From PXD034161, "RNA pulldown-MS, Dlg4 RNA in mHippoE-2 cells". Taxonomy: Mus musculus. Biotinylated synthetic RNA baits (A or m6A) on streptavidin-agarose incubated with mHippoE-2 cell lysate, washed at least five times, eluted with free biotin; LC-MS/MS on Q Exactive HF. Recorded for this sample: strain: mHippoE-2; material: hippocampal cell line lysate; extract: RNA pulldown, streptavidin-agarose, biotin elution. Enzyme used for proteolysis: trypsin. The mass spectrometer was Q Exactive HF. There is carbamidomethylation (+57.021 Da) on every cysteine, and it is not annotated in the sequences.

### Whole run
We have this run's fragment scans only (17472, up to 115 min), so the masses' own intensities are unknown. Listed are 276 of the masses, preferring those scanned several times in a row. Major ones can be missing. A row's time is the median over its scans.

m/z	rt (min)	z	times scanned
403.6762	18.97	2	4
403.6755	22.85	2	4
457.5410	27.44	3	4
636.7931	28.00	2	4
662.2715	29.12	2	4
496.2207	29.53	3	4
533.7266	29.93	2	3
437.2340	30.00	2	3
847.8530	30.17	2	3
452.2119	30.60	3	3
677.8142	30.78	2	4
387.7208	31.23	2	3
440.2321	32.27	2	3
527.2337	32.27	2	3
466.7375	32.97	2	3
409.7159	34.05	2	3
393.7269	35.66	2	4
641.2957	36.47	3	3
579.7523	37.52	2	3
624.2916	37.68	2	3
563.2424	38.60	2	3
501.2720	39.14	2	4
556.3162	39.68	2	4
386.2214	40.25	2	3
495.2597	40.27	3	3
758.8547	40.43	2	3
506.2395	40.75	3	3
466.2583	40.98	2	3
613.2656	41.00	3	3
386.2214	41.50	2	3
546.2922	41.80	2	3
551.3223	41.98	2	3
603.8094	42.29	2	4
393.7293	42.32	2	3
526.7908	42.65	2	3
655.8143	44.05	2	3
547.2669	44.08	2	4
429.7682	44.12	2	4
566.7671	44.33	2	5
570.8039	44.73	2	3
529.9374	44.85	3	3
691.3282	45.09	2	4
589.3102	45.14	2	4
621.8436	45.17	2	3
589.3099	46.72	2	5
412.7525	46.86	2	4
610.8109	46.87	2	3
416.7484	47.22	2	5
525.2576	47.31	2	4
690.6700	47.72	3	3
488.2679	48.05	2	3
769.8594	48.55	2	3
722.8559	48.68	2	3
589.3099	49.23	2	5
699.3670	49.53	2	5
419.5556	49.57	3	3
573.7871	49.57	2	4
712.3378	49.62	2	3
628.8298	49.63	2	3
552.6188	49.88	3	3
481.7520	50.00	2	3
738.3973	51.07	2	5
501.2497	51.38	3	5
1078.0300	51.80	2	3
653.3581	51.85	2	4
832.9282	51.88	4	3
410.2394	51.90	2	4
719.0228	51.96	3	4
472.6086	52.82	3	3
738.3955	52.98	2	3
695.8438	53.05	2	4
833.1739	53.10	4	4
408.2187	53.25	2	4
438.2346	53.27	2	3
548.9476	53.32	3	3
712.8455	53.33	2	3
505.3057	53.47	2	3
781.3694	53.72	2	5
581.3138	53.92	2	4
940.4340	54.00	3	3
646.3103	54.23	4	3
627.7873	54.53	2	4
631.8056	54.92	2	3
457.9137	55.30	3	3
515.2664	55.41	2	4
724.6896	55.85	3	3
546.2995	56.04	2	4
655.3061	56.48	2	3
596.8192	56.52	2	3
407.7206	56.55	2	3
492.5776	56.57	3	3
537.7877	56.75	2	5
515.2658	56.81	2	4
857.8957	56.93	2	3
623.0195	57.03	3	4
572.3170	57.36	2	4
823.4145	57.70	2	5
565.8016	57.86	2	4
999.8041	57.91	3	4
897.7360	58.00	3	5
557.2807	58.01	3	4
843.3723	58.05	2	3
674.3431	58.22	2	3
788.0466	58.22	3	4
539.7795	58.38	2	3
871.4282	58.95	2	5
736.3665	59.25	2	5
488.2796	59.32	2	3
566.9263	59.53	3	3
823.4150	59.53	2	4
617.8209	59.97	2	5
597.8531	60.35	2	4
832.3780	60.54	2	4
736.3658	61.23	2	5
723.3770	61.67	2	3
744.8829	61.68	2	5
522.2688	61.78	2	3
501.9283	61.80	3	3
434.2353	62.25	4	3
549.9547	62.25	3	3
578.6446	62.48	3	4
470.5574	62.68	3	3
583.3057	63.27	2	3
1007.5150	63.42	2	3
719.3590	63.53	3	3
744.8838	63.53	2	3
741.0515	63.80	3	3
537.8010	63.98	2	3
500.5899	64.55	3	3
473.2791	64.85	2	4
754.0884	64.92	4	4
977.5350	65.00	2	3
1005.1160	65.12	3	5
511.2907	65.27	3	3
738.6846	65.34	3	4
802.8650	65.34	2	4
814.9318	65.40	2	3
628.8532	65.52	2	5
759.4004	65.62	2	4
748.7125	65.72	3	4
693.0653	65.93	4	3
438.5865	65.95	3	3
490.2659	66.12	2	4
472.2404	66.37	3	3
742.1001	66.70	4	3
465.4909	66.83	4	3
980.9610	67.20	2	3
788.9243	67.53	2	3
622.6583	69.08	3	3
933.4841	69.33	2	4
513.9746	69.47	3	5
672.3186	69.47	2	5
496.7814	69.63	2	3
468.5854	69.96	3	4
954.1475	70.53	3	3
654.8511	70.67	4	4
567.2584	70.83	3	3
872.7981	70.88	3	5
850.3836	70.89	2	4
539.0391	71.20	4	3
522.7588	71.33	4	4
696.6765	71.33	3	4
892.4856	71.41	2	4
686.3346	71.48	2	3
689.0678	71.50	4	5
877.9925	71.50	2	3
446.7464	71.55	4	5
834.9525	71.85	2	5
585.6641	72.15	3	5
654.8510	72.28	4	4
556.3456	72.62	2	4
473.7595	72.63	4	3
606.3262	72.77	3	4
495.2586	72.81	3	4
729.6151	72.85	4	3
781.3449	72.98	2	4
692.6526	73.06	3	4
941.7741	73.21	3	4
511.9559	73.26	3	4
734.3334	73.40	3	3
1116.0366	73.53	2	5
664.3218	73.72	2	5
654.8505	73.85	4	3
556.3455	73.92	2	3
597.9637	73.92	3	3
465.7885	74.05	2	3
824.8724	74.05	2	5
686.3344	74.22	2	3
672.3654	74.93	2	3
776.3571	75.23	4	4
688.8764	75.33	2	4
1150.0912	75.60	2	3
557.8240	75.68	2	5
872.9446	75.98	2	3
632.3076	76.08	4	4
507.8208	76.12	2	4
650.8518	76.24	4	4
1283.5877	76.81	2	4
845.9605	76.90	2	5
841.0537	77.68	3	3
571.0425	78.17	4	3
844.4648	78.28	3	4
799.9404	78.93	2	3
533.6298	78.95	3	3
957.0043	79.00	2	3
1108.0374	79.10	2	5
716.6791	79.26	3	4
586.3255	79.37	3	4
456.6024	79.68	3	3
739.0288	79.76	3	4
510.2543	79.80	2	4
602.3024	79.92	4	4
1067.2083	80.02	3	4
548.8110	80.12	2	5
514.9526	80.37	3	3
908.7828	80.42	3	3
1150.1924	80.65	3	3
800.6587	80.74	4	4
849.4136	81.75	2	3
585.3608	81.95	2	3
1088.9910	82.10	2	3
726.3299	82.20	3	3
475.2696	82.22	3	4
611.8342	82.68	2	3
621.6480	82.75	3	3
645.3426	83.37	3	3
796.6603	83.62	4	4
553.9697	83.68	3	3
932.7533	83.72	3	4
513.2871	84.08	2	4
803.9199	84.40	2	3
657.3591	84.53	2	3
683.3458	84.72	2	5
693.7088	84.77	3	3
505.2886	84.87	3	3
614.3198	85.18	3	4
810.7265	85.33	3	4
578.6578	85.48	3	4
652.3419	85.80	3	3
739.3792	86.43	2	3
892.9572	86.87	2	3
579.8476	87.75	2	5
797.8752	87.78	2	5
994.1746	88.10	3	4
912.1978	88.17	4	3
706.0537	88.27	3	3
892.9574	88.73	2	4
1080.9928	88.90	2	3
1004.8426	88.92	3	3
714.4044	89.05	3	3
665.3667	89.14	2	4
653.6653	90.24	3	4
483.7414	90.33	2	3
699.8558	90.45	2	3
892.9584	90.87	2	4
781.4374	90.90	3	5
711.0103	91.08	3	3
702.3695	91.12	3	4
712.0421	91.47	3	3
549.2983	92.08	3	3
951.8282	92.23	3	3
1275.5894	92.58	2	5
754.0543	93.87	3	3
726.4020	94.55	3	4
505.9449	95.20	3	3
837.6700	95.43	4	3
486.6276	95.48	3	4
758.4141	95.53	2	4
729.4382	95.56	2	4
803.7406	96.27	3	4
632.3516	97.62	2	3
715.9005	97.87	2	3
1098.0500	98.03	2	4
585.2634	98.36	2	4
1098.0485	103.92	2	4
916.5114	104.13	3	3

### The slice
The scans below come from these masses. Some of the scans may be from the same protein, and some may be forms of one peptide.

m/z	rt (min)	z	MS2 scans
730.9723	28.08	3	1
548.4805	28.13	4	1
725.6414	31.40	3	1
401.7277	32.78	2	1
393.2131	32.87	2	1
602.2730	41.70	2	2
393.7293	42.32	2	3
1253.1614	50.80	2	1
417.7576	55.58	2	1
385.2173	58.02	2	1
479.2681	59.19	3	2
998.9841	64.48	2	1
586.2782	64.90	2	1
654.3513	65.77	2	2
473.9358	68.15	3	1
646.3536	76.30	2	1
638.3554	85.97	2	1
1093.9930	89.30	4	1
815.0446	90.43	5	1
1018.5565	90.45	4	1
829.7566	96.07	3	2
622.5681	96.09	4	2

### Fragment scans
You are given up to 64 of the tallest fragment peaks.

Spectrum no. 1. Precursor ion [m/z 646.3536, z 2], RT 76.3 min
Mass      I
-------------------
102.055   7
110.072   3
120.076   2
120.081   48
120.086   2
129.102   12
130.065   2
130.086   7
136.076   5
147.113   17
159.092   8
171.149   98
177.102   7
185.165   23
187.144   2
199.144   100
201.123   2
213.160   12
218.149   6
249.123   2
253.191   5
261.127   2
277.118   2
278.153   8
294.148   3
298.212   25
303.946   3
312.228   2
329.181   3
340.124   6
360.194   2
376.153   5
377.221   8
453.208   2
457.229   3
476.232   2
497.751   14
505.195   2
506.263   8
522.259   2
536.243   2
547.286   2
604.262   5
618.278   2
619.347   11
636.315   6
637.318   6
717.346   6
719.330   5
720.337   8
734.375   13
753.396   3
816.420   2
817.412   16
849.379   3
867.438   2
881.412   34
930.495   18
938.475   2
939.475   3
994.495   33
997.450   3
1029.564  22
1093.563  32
Proposed peptide: VVVLM[Oxidation]DLEVMK, probability 99%
From: Replication protein A 70 kDa DNA-binding subunit (Rpa1, Q8VEE4)
Peak labels:
- immonium E, 102.06
- y1-H2O, 129.10
- y1-NH3, 130.09
- y1, 147.11
- a2, 171.15
- int VL-CO, 185.17
- b2, 199.14
- int VL, 213.16
- y2-NH3, 261.13
- y2, 278.15
- b3, 298.21
- int VVL, 312.23
- y3-NH3, 360.19
- int LM[Oxidation]D, 376.15
- y3, 377.22
- int DLEV, 457.23
- y8++, 497.75
- int M[Oxidation]DLE, 505.20
- y4, 506.26
- y9++, 547.29
- y5, 619.35
- y6-NH3, 717.35
- y6, 734.38
- y7-CH4SO, 817.41
- y7, 881.41
- y8-CH4SO, 930.50
- y8, 994.50
- y9-CH4SO, 1029.56
- y9, 1093.56

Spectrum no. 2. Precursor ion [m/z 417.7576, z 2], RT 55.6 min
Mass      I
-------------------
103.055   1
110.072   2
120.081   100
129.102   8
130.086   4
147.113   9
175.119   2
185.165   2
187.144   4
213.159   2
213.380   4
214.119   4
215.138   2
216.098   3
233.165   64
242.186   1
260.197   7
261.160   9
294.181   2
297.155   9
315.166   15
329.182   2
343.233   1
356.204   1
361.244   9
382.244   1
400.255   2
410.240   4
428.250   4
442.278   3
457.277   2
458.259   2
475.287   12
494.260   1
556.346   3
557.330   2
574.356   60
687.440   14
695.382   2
Proposed peptide: FIVNTLK, probability 99%
From: Replication protein A 70 kDa DNA-binding subunit (Rpa1, Q8VEE4) (or a close relative)
Peak labels:
- immonium F, 120.08
- y1-H2O, 129.10
- y1-NH3, 130.09
- y1, 147.11
- int IV-CO, 185.17
- int TL-CO, 187.14
- int IV, 213.16
- int VN, 214.12
- int TL, 215.14
- int NT, 216.10
- a2, 233.17
- y2-H2O, 242.19
- y2, 260.20
- b2, 261.16
- int VNT-H2O, 297.16
- int VNT, 315.17
- int NTL, 329.18
- y3-H2O, 343.23
- y3, 361.24
- int IVNT, 428.25
- y4-H2O, 457.28
- y4-NH3, 458.26
- y4, 475.29
- y5-H2O, 556.35
- y5-NH3, 557.33
- y5, 574.36
- y6, 687.44

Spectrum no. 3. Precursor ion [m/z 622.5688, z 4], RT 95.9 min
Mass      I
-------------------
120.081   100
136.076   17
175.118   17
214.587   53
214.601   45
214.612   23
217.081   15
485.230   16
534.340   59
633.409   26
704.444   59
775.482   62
Proposed peptide: SENLGQGDKADYFSTVAAVVFLR, probability 90%
From: Replication protein A 70 kDa DNA-binding subunit (Rpa1, Q8VEE4)
Peak labels:
- immonium F, 120.08
- immonium Y, 136.08
- y1, 175.12
- b2, 217.08
- y4, 534.34
- y5, 633.41
- y6, 704.44
- y7, 775.48

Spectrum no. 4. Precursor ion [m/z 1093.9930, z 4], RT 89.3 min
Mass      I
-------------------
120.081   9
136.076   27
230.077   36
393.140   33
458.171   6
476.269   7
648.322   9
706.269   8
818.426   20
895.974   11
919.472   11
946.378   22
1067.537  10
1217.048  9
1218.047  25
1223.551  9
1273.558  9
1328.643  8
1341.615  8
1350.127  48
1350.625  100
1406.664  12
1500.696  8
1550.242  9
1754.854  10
Proposed peptide: NDYEM[Oxidation]TFNNETSVLPCEDGHHLPTVQFDFTGIGDLESK, probability 90%
From: Replication protein A 70 kDa DNA-binding subunit (Rpa1, Q8VEE4)
Peak labels:
- immonium F, 120.08
- immonium Y, 136.08
- b2, 230.08
- b3, 393.14
- y4, 476.27
- y6, 648.32
- b6-CH4SO, 706.27
- y8, 818.43
- y9, 919.47
- y12, 1328.64
- y24-NH3++, 1341.62
- y24++, 1350.13
- y24++ isotope, 1350.63
- y25++, 1406.66
- y28++, 1550.24

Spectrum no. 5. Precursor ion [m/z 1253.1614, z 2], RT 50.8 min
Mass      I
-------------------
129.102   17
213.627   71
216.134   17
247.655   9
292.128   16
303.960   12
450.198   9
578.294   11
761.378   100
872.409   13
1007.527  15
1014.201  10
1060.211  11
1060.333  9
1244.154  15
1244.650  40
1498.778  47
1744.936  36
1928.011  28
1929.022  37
Proposed peptide: AYGASKPFGKPAGTGLLQPSGGTQSK, probability 60%
From: Replication protein A 70 kDa DNA-binding subunit (Rpa1, Q8VEE4), if the peptide is right
Peak labels:
- y1-H2O, 129.10
- y2-H2O, 216.13
- b3, 292.13
- b5, 450.20
- b6, 578.29
- y8, 761.38
- y9-NH3, 872.41
- b10, 1007.53
- precursor-H2O++, 1244.15
- precursor-NH3++, 1244.65
- y16, 1498.78
- b18, 1744.94
- y20, 1928.01
- b20, 1929.02

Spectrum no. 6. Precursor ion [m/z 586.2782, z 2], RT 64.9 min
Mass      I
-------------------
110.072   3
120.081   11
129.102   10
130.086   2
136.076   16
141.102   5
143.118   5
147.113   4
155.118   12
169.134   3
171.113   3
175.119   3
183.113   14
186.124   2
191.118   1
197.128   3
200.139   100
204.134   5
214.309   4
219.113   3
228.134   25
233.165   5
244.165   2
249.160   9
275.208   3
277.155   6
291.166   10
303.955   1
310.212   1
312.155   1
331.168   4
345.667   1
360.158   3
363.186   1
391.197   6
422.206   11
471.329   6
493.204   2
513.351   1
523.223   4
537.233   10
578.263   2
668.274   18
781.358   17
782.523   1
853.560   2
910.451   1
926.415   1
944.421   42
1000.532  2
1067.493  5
Proposed peptide: NIYLMDMSGK, probability 99%
From: Replication protein A 70 kDa DNA-binding subunit (Rpa1, Q8VEE4)
Peak labels:
- y1-H2O, 129.10
- y1-NH3, 130.09
- immonium Y, 136.08
- y1, 147.11
- y2-H2O, 186.12
- a2, 200.14
- y2, 204.13
- b2, 228.13
- int IY-CO, 249.16
- int IY, 277.16
- y3, 291.17
- int LMD, 360.16
- b3, 391.20
- y4, 422.21
- int YLMD, 523.22
- y5, 537.23
- y6, 668.27
- y7, 781.36
- y8-H2O, 926.42
- y8, 944.42

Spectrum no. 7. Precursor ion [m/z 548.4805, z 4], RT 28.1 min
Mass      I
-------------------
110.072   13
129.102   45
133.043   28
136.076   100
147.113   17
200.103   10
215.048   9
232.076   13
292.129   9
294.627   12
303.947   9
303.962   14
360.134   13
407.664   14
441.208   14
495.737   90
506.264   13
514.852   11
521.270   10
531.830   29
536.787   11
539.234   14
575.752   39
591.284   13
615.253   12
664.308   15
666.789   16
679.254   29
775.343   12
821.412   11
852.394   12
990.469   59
Proposed peptide: KENCM[Oxidation]YQACPTQDCNKK, probability 90%
From: Replication protein A 70 kDa DNA-binding subunit (Rpa1, Q8VEE4)
Peak labels:
- y1-H2O, 129.10
- immonium C(cam), 133.04
- immonium Y, 136.08
- y1, 147.11
- int QA, 200.10
- int AC, 232.08
- int YQ, 292.13
- int QAC, 360.13
- y8++, 495.74
- y9++, 575.75
- b5-CH4SO, 615.25
- y5, 664.31
- y11-NH3++, 666.79
- b5, 679.25
- y6-NH3, 775.34
- y8, 990.47

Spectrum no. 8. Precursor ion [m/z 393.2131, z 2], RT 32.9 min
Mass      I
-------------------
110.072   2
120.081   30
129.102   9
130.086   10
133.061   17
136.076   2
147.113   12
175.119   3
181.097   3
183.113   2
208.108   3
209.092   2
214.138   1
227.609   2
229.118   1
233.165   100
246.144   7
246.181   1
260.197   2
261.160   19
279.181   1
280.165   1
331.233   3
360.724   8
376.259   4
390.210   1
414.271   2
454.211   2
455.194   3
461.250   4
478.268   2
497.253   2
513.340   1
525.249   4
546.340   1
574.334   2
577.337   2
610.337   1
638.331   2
Proposed peptide: [Gln->pyro-Glu]-QPVM[Oxidation]AIK, probability 99%
From: Replication protein A 70 kDa DNA-binding subunit (Rpa1, Q8VEE4)
Peak labels:
- y1-H2O, 129.10
- y1-NH3, 130.09
- y1, 147.11
- a2, 181.10
- b2, 209.09
- y2, 260.20
- a3, 280.17
- y3, 331.23
- y4-CH4SO, 414.27
- b4, 455.19
- y4, 478.27
- y5-CH4SO, 513.34
- y5, 577.34

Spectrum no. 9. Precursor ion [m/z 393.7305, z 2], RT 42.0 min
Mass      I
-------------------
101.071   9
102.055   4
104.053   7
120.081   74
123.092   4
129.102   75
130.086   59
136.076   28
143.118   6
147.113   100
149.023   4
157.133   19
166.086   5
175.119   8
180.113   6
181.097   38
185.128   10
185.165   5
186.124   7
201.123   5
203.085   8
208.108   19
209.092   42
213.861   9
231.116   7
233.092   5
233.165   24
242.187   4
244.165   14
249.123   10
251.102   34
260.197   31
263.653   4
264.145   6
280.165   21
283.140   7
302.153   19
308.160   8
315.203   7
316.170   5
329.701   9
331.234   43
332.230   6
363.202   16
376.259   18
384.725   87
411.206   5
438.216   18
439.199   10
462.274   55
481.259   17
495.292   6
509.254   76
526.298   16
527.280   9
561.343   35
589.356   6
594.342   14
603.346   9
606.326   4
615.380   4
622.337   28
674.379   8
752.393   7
Against scan 8, the neutral mass is about 1.03 Da heavier. Shared peaks include that scan's y1, y2 and y3.
Proposed peptide: QPVMAIK, probability 99%
From: Replication protein A 70 kDa DNA-binding subunit (Rpa1, Q8VEE4)
Peak labels:
- a1, 101.07
- immonium M, 104.05
- y1-H2O, 129.10
- y1-NH3, 130.09
- y1, 147.11
- int AI-CO, 157.13
- int AI, 185.13
- int MA, 203.09
- b2-H2O, 208.11
- b2-NH3, 209.09
- int VM, 231.12
- y2-H2O, 242.19
- y2, 260.20
- int VMA, 302.15
- b3-NH3, 308.16
- int MAI, 316.17
- y6++, 329.70
- y3, 331.23
- precursor-H2O++, 384.73
- b4-H2O, 438.22
- b4-NH3, 439.20
- y4, 462.27
- b5-H2O, 509.25
- y5, 561.34
- b6-H2O, 622.34

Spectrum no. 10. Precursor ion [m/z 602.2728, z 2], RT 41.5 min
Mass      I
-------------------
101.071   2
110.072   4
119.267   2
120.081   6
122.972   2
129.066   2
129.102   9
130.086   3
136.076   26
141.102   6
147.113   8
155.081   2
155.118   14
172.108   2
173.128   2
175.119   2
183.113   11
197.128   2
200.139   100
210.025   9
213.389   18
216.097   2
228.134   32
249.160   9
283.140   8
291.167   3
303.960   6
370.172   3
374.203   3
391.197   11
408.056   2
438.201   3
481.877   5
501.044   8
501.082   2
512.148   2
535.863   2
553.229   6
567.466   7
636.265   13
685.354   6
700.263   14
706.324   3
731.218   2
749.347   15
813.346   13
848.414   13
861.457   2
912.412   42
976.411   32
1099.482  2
Against scan 6, this peptide measures about 31.99 Da heavier. The peaks in common include that scan's b2, b3, y1 and y3. Shifted by that mass: that scan's y6 to 700.26, y7 to 813.35, y8 to 976.41.
Proposed peptide: NIYLM[Oxidation]DM[Oxidation]SGK, probability 99%
From: Replication protein A 70 kDa DNA-binding subunit (Rpa1, Q8VEE4)
Peak labels:
- y1-H2O, 129.10
- y1-NH3, 130.09
- immonium Y, 136.08
- y1, 147.11
- a2, 200.14
- b2, 228.13
- y3, 291.17
- y4-CH4SO, 374.20
- b3, 391.20
- y4, 438.20
- y5, 553.23
- y6-CH4SO, 636.27
- y6, 700.26
- y7-CH4SO, 749.35
- y7, 813.35
- y8-CH4SO, 912.41
- y8, 976.41

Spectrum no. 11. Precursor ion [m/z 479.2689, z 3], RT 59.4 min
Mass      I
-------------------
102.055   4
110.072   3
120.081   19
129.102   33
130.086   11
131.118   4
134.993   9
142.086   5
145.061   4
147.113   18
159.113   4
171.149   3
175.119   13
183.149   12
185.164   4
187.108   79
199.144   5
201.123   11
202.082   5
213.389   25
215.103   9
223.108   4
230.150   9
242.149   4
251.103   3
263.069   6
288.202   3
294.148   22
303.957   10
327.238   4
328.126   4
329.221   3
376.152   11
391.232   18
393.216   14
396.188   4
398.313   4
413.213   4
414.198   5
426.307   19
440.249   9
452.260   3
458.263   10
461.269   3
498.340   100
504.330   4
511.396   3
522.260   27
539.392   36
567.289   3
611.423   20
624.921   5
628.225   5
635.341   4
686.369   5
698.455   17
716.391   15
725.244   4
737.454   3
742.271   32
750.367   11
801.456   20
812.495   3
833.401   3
Proposed peptide: KVVVLM[Oxidation]DLEVM[Oxidation]K, probability 99%
From: Replication protein A 70 kDa DNA-binding subunit (Rpa1, Q8VEE4)
Peak labels:
- immonium E, 102.06
- y1-H2O, 129.10
- y1-NH3, 130.09
- y1, 147.11
- y2-CH4SO, 230.15
- y2, 294.15
- b3, 327.24
- int LM[Oxidation]D, 376.15
- y3, 393.22
- a4, 398.31
- b4, 426.31
- y4-CH4SO, 458.26
- a5, 511.40
- y4, 522.26
- b5, 539.39
- y5, 635.34
- y6-CH4SO, 686.37
- b7-CH4SO, 737.45
- y6, 750.37
- b7, 801.46
- y7-CH4SO, 833.40

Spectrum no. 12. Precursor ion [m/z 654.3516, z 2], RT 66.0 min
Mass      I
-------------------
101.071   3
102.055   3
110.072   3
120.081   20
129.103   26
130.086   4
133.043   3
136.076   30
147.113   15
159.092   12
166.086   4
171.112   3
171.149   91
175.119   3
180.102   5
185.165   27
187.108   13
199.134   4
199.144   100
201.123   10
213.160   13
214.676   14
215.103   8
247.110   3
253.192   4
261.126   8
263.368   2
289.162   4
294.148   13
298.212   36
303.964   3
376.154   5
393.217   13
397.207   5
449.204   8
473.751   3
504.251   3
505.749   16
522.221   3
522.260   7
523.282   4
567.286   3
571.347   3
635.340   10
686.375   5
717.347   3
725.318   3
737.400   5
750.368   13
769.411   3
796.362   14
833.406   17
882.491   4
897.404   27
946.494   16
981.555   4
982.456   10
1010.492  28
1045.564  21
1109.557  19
Relative to scan 1, this peptide measures about 16.00 Da heavier. The peaks in common include scan 1's b2, b3 and y1. Moved by the same mass: that scan's y2 to 294.15, y3 to 393.22, y4 to 522.26, y5 to 635.34, y6 to 750.37.
Proposed peptide: VVVLM[Oxidation]DLEVM[Oxidation]K, probability 99%
From: Replication protein A 70 kDa DNA-binding subunit (Rpa1, Q8VEE4)
Peak labels:
- immonium E, 102.06
- y1-H2O, 129.10
- y1-NH3, 130.09
- y1, 147.11
- a2, 171.15
- int VL-CO, 185.17
- b2, 199.14
- int VL, 213.16
- int VM[Oxidation], 247.11
- int LM[Oxidation], 261.13
- y2, 294.15
- b3, 298.21
- int LM[Oxidation]D, 376.15
- y3, 393.22
- y7++, 449.20
- y8-CH4SO++, 473.75
- y4-H2O, 504.25
- y8++, 505.75
- y4, 522.26
- y5-CH4SO, 571.35
- y5, 635.34
- y6-CH4SO, 686.38
- y6, 750.37
- y7-CH4SO, 833.41
- y7, 897.40
- y8-CH4SO, 946.49
- y8, 1010.49
- y9-CH4SO, 1045.56
- y9, 1109.56

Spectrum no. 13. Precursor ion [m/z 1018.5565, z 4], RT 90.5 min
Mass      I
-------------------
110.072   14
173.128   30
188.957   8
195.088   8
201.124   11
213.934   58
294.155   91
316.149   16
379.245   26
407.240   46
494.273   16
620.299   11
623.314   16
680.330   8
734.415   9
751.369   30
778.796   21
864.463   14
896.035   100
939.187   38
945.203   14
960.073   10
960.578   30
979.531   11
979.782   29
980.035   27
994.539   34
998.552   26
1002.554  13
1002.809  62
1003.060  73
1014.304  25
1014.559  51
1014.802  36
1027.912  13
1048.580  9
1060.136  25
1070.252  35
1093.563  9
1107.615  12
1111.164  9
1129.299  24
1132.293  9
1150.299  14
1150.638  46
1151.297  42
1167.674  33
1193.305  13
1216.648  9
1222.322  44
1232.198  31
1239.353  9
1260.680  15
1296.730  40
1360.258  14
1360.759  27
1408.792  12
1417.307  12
Proposed peptide: VGHLSEGAIEVM[Oxidation]IQQENTSIKPILQVINIRPISTGNR, probability 90%
From: Replication protein A 70 kDa DNA-binding subunit (Rpa1, Q8VEE4)
Peak labels:
- immonium H, 110.07
- b3, 294.16
- a4, 379.25
- b4, 407.24
- b5, 494.27
- b12++, 620.30
- b6, 623.31
- b7, 680.33
- y13++, 734.42
- b8, 751.37
- y21+++, 778.80
- b9, 864.46
- y16++, 896.04
- y17++, 960.07
- y35++++, 979.53
- y35++++ isotope, 979.78
- y35++++ 2nd isotope, 980.04
- precursor-CH4SO++++, 1002.55
- precursor-CH4SO++++ isotope, 1002.81
- precursor-CH4SO++++ 2nd isotope, 1003.06
- precursor-NH3++++, 1014.30
- precursor-NH3++++ isotope, 1014.56
- precursor-NH3++++ 2nd isotope, 1014.80
- y19++, 1060.14
- y29+++, 1107.62
- y31+++, 1150.30
- y31+++ isotope, 1150.64
- y21++, 1167.67
- y32+++, 1193.31
- y33+++, 1222.32
- y22++, 1232.20
- y24++, 1360.26
- y24++ isotope, 1360.76

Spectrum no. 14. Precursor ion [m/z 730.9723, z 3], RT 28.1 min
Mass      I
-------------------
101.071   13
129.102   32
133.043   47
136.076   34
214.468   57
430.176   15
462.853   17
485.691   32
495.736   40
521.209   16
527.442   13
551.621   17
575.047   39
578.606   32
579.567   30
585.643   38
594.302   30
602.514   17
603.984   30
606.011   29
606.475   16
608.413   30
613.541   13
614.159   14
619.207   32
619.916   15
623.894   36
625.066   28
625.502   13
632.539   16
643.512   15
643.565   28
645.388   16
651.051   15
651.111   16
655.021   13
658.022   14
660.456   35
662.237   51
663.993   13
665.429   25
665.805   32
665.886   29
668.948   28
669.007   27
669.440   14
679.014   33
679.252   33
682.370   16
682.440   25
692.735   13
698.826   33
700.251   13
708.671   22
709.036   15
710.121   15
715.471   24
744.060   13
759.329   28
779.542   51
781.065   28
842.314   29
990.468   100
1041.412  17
The same neutral mass as scan 7, at another charge and at about the same time. The peaks in common include that scan's b5, y8 and y8++.
Proposed peptide: KENCM[Oxidation]YQACPTQDCNKK, probability 90%
From: Replication protein A 70 kDa DNA-binding subunit (Rpa1, Q8VEE4)
Peak labels:
- immonium Q, 101.07
- y1-H2O, 129.10
- immonium C(cam), 133.04
- immonium Y, 136.08
- int ACPT, 430.18
- b7++, 485.69
- y8++, 495.74
- b8++, 521.21
- b5, 679.25
- b6, 842.31
- y8, 990.47
- b8, 1041.41

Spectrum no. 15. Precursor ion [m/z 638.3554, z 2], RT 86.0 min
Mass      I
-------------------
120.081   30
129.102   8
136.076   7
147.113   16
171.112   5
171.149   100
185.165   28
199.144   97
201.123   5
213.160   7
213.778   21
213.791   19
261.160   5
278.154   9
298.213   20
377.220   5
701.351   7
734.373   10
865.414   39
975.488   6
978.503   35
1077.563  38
Compared with scan 1, this peptide measures about 16.00 Da lighter. The peaks in common include scan 1's b2, b3, y1, y2, y3 and y6. Moved by the same mass: that scan's y7 to 865.41, y8 to 978.50, y9 to 1077.56.
Proposed peptide: VVVLMDLEVMK, probability 99%
From: Replication protein A 70 kDa DNA-binding subunit (Rpa1, Q8VEE4)
Peak labels:
- y1-H2O, 129.10
- y1, 147.11
- a2, 171.15
- int VL-CO, 185.17
- b2, 199.14
- int VL, 213.16
- y2, 278.15
- b3, 298.21
- y3, 377.22
- y6, 734.37
- y7, 865.41
- y8, 978.50
- y9, 1077.56

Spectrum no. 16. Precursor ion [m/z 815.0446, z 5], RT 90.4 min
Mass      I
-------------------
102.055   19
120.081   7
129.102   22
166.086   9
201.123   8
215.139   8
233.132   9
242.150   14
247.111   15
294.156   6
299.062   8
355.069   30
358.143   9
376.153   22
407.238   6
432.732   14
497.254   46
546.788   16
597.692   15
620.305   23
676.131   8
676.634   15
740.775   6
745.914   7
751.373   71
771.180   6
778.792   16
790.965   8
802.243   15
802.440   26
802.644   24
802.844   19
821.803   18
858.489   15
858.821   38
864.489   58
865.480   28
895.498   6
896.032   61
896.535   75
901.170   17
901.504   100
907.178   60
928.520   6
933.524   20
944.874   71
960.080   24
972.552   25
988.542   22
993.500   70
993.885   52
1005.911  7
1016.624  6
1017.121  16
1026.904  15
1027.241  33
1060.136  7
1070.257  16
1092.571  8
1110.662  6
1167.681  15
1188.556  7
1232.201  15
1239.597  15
Same neutral mass as scan 13, at another charge and at about the same time. Recurring here: that scan's b8, b12++, y16++, y17++, y19++, y21++, y21+++ and y22++.
Proposed peptide: VGHLSEGAIEVM[Oxidation]IQQENTSIKPILQVINIRPISTGNR, probability 90%
From: Replication protein A 70 kDa DNA-binding subunit (Rpa1, Q8VEE4)
Peak labels:
- immonium E, 102.06
- a2, 129.10
- int LS, 201.12
- int IQ, 242.15
- int VM[Oxidation], 247.11
- b3, 294.16
- int EVM[Oxidation]-H2O, 358.14
- int EVM[Oxidation], 376.15
- b4, 407.24
- b9++, 432.73
- b10++, 497.25
- b11++, 546.79
- y16+++, 597.69
- b12++, 620.31
- y20+++, 740.78
- b8, 751.37
- y21+++, 778.79
- y14++, 790.97
- precursor-CH4SO^5, 802.24
- precursor-CH4SO^5 isotope, 802.44
- precursor-CH4SO^5 2nd isotope, 802.64
- precursor-CH4SO^5 3rd isotope, 802.84
- y22+++, 821.80
- y23+++, 864.49
- y16++, 896.03
- y16++ isotope, 896.54
- y24+++, 907.18
- y25+++, 944.87
- y17++, 960.08
- b10, 993.50
- y26+++, 993.89
- y18++, 1016.62
- y27+++, 1026.90
- y27+++ isotope, 1027.24
- y19++, 1060.14
- b11, 1092.57
- y20++, 1110.66
- y21++, 1167.68
- y22++, 1232.20
- b12, 1239.60

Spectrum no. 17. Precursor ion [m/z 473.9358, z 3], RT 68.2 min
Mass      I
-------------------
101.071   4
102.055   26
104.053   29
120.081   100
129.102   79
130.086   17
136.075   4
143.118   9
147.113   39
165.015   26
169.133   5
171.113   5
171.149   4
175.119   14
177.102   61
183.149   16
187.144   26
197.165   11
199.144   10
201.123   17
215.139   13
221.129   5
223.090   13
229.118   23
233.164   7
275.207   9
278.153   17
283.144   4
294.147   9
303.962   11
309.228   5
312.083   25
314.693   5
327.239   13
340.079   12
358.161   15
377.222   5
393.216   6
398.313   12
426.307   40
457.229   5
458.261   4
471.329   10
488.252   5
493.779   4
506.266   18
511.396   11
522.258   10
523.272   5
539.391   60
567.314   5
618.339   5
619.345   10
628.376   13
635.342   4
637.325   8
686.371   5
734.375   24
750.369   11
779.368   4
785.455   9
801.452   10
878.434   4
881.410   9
Against scan 11, the neutral mass is about 16.00 Da lighter. The peaks in common include that scan's b3, b4, b5, b7 and y1. Moved by the same mass: that scan's y2 to 278.15, y3 to 377.22, y4 to 506.27, y5 to 619.35, y6 to 734.38.
Proposed peptide: KVVVLM[Oxidation]DLEVMK, probability 99%
From: Replication protein A 70 kDa DNA-binding subunit (Rpa1, Q8VEE4)
Peak labels:
- immonium E, 102.06
- immonium M, 104.05
- y1-H2O, 129.10
- y1-NH3, 130.09
- y1, 147.11
- y2, 278.15
- b3-H2O, 309.23
- b3, 327.24
- int DLE, 358.16
- y3, 377.22
- a4, 398.31
- b4, 426.31
- int DLEV, 457.23
- y4-H2O, 488.25
- y4, 506.27
- a5, 511.40
- b5, 539.39
- y5, 619.35
- y6, 734.38
- b7, 801.45
- y7, 881.41

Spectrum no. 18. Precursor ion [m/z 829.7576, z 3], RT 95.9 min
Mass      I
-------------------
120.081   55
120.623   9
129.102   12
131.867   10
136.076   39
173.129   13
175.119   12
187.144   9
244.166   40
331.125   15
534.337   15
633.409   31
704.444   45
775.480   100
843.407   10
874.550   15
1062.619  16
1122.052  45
Same neutral mass as scan 3, at another charge and at about the same time. The peaks in common include that scan's y1, y4, y5, y6 and y7.
Proposed peptide: SENLGQGDKADYFSTVAAVVFLR, probability 90%
From: Replication protein A 70 kDa DNA-binding subunit (Rpa1, Q8VEE4)
Peak labels:
- immonium F, 120.08
- immonium Y, 136.08
- y1, 175.12
- b3, 331.13
- y4, 534.34
- y5, 633.41
- y6, 704.44
- y7, 775.48
- y8, 874.55
- y10, 1062.62

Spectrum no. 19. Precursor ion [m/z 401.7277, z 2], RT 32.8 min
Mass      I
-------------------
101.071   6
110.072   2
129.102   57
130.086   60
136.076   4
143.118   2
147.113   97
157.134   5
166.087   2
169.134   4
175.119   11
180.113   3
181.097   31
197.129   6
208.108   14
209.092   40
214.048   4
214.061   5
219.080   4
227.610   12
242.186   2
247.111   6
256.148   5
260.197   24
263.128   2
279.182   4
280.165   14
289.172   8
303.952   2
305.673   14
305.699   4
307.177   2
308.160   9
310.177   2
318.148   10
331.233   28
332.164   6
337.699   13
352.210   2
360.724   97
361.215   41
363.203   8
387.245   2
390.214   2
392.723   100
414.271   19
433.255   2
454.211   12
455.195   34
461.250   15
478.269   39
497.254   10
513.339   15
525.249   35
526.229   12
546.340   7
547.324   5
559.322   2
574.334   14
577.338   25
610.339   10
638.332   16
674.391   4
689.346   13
Relative to scan 9, this peptide measures about 15.99 Da heavier. The peaks in common include that scan's y1, y2 and y3. Moved by the same mass, divided by the ion's charge: scan 9's y4 to 478.27, y5 to 577.34, y6++ to 337.70.
Proposed peptide: QPVM[Oxidation]AIK, probability 99%
From: Replication protein A 70 kDa DNA-binding subunit (Rpa1, Q8VEE4)
Peak labels:
- a1, 101.07
- y1-H2O, 129.10
- y1-NH3, 130.09
- y1, 147.11
- int PV-CO, 169.13
- int PV, 197.13
- b2-H2O, 208.11
- b2-NH3, 209.09
- int M[Oxidation]A, 219.08
- y2-H2O, 242.19
- int VM[Oxidation], 247.11
- y2, 260.20
- y5++, 289.17
- y6-CH4SO++, 305.70
- b3-H2O, 307.18
- b3-NH3, 308.16
- int VM[Oxidation]A, 318.15
- y3, 331.23
- int M[Oxidation]AI, 332.16
- y6++, 337.70
- precursor-H2O++, 392.72
- y4-CH4SO, 414.27
- b4-H2O, 454.21
- b4-NH3, 455.20
- y4, 478.27
- y5-CH4SO, 513.34
- b5-H2O, 525.25
- b5-NH3, 526.23
- y5, 577.34
- b6-H2O, 638.33
- y6, 674.39

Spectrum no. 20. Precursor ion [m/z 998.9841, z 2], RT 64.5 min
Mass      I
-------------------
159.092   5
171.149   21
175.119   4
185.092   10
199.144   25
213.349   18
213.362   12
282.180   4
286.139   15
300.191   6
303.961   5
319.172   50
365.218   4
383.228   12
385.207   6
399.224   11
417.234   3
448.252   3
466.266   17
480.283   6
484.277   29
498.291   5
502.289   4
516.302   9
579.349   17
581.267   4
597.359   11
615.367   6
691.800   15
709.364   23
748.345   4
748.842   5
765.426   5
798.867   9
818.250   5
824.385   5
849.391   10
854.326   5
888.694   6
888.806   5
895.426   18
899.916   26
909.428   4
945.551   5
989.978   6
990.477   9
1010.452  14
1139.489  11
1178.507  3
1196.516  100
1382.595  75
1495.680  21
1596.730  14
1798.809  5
Proposed peptide: VVTTTLWGEDADKFDGSR, probability 99%
From: Replication protein A 70 kDa DNA-binding subunit (Rpa1, Q8VEE4)
Peak labels:
- immonium W, 159.09
- a2, 171.15
- y1, 175.12
- b2, 199.14
- b3-H2O, 282.18
- b3, 300.19
- y3, 319.17
- b4-H2O, 383.23
- int TTTL, 417.23
- b5-H2O, 484.28
- b5, 502.29
- y5, 581.27
- b6-H2O, 597.36
- b6, 615.37
- y12++, 691.80
- y6, 709.36
- y13++, 748.35
- y13++ isotope, 748.84
- y14++, 798.87
- y7, 824.39
- y15++, 849.39
- y8, 895.43
- y16++, 899.92
- precursor-H2O++, 989.98
- precursor-NH3++, 990.48
- y9, 1010.45
- y10, 1139.49
- y11-H2O, 1178.51
- y11, 1196.52
- y12, 1382.60
- y13, 1495.68
- y14, 1596.73
- y16, 1798.81

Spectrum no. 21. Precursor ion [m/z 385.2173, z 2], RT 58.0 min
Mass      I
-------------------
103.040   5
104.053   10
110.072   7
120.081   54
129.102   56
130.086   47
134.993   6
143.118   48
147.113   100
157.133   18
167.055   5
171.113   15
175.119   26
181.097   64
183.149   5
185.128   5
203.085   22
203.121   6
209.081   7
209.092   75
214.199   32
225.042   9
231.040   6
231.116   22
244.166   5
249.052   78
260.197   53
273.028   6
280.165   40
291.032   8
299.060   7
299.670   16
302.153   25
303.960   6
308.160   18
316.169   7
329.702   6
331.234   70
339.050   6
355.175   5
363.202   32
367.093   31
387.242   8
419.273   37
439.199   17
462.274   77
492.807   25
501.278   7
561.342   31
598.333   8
Against scan 8, this peptide measures about 15.99 Da lighter. Shared peaks include that scan's b2, y1, y2 and y3. Shifted by that mass: scan 8's b4 to 439.20, y4 to 462.27, y5 to 561.34.
Proposed peptide: [Gln->pyro-Glu]-QPVMAIK, probability 99%
From: Replication protein A 70 kDa DNA-binding subunit (Rpa1, Q8VEE4)
Peak labels:
- immonium M, 104.05
- y1-H2O, 129.10
- y1-NH3, 130.09
- y1, 147.11
- int AI-CO, 157.13
- a2, 181.10
- int AI, 185.13
- int MA, 203.09
- int VM-CO, 203.12
- b2, 209.09
- int VM, 231.12
- y2, 260.20
- a3, 280.17
- int VMA, 302.15
- b3, 308.16
- int MAI, 316.17
- y6++, 329.70
- y3, 331.23
- b4, 439.20
- y4, 462.27
- y5, 561.34

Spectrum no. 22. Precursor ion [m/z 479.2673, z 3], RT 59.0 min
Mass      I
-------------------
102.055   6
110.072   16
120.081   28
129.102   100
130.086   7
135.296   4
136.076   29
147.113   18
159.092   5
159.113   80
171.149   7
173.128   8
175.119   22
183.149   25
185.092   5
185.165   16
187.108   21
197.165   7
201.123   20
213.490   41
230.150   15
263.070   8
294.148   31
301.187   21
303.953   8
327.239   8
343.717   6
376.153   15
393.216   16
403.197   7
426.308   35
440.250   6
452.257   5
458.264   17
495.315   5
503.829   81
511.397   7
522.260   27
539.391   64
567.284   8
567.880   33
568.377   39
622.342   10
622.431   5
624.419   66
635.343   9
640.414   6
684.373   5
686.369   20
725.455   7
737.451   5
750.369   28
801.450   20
The same precursor as scan 11 and at about the same time. Shared peaks include scan 11's b5, b7, y1, y2, y3, y4, y5 and y6.
Proposed peptide: KVVVLM[Oxidation]DLEVM[Oxidation]K, probability 99%
From: Replication protein A 70 kDa DNA-binding subunit (Rpa1, Q8VEE4)
Peak labels:
- immonium E, 102.06
- y1-H2O, 129.10
- y1-NH3, 130.09
- y1, 147.11
- y2-CH4SO, 230.15
- y2, 294.15
- b3, 327.24
- b6++, 343.72
- int LM[Oxidation]D, 376.15
- y3, 393.22
- b4, 426.31
- y4-CH4SO, 458.26
- a5, 511.40
- y4, 522.26
- b5, 539.39
- b6-CH4SO, 622.43
- y5, 635.34
- y6-CH4SO, 686.37
- b7-CH4SO, 737.45
- y6, 750.37
- b7, 801.45

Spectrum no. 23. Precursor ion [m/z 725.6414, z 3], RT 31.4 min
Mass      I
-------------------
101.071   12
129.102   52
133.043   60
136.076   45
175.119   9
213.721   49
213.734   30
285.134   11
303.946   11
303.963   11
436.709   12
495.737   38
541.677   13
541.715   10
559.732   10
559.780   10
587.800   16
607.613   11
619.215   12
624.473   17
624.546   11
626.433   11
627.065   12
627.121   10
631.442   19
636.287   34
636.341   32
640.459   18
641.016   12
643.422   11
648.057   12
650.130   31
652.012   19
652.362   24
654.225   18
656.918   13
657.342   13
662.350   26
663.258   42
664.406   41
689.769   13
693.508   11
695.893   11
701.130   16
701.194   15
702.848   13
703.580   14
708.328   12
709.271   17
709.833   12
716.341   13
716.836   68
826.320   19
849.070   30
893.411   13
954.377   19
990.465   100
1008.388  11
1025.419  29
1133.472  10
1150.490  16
Against scan 7, the neutral mass is about 15.99 Da lighter. Recurring here: scan 7's y8 and y8++. Shifted by that mass: scan 7's b5 to 663.26.
Proposed peptide: KENCMYQACPTQDCNKK, probability 90%
From: Replication protein A 70 kDa DNA-binding subunit (Rpa1, Q8VEE4)
Peak labels:
- immonium Q, 101.07
- y1-H2O, 129.10
- immonium C(cam), 133.04
- immonium Y, 136.08
- y8++, 495.74
- b5, 663.26
- b6, 826.32
- y7, 893.41
- b7, 954.38
- y8, 990.47
- b8-NH3, 1008.39
- b8, 1025.42
- y9-NH3, 1133.47
- y9, 1150.49

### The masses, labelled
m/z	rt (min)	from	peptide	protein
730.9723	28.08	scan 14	KENCM[Oxidation]YQACPTQDCNKK	Rpa1
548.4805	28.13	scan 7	KENCM[Oxidation]YQACPTQDCNKK	Rpa1
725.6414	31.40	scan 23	KENCMYQACPTQDCNKK	Rpa1
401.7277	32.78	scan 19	QPVM[Oxidation]AIK	Rpa1
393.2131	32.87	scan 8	[Gln->pyro-Glu]-QPVM[Oxidation]AIK	Rpa1
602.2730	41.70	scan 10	NIYLM[Oxidation]DM[Oxidation]SGK	Rpa1
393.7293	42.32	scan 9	QPVMAIK	Rpa1
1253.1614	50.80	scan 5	AYGASKPFGKPAGTGLLQPSGGTQSK (uncertain)	Rpa1, if the peptide is right
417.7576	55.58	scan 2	FIVNTLK	Rpa1 (or a close relative)
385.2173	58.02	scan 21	[Gln->pyro-Glu]-QPVMAIK	Rpa1
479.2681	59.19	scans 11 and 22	KVVVLM[Oxidation]DLEVM[Oxidation]K	Rpa1
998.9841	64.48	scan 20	VVTTTLWGEDADKFDGSR	Rpa1
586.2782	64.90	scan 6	NIYLMDMSGK	Rpa1
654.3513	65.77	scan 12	VVVLM[Oxidation]DLEVM[Oxidation]K	Rpa1
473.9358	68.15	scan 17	KVVVLM[Oxidation]DLEVMK	Rpa1
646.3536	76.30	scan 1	VVVLM[Oxidation]DLEVMK	Rpa1
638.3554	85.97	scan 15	VVVLMDLEVMK	Rpa1
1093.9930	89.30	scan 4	NDYEM[Oxidation]TFNNETSVLPCEDGHHLPTVQFDFTGIGDLESK	Rpa1
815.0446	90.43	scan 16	VGHLSEGAIEVM[Oxidation]IQQENTSIKPILQVINIRPISTGNR	Rpa1
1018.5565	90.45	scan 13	VGHLSEGAIEVM[Oxidation]IQQENTSIKPILQVINIRPISTGNR	Rpa1
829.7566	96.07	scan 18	SENLGQGDKADYFSTVAAVVFLR	Rpa1
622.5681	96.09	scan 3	SENLGQGDKADYFSTVAAVVFLR	Rpa1

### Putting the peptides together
- Scans 1, 2, 3, 4, 6, 7, 8, 9, 10, 11, 12, 13, 14, 15, 16, 17, 18, 19, 20, 21, 22 and 23: 10 peptides of Replication protein A 70 kDa DNA-binding subunit (Rpa1, Q8VEE4). These scans cover residues 2-38, 82-88, 92-103, 283-320, 354-388 and 459-498 of its 623 residues. 1 of the peptides could also come from a close relative. Scan 5 may belong here too.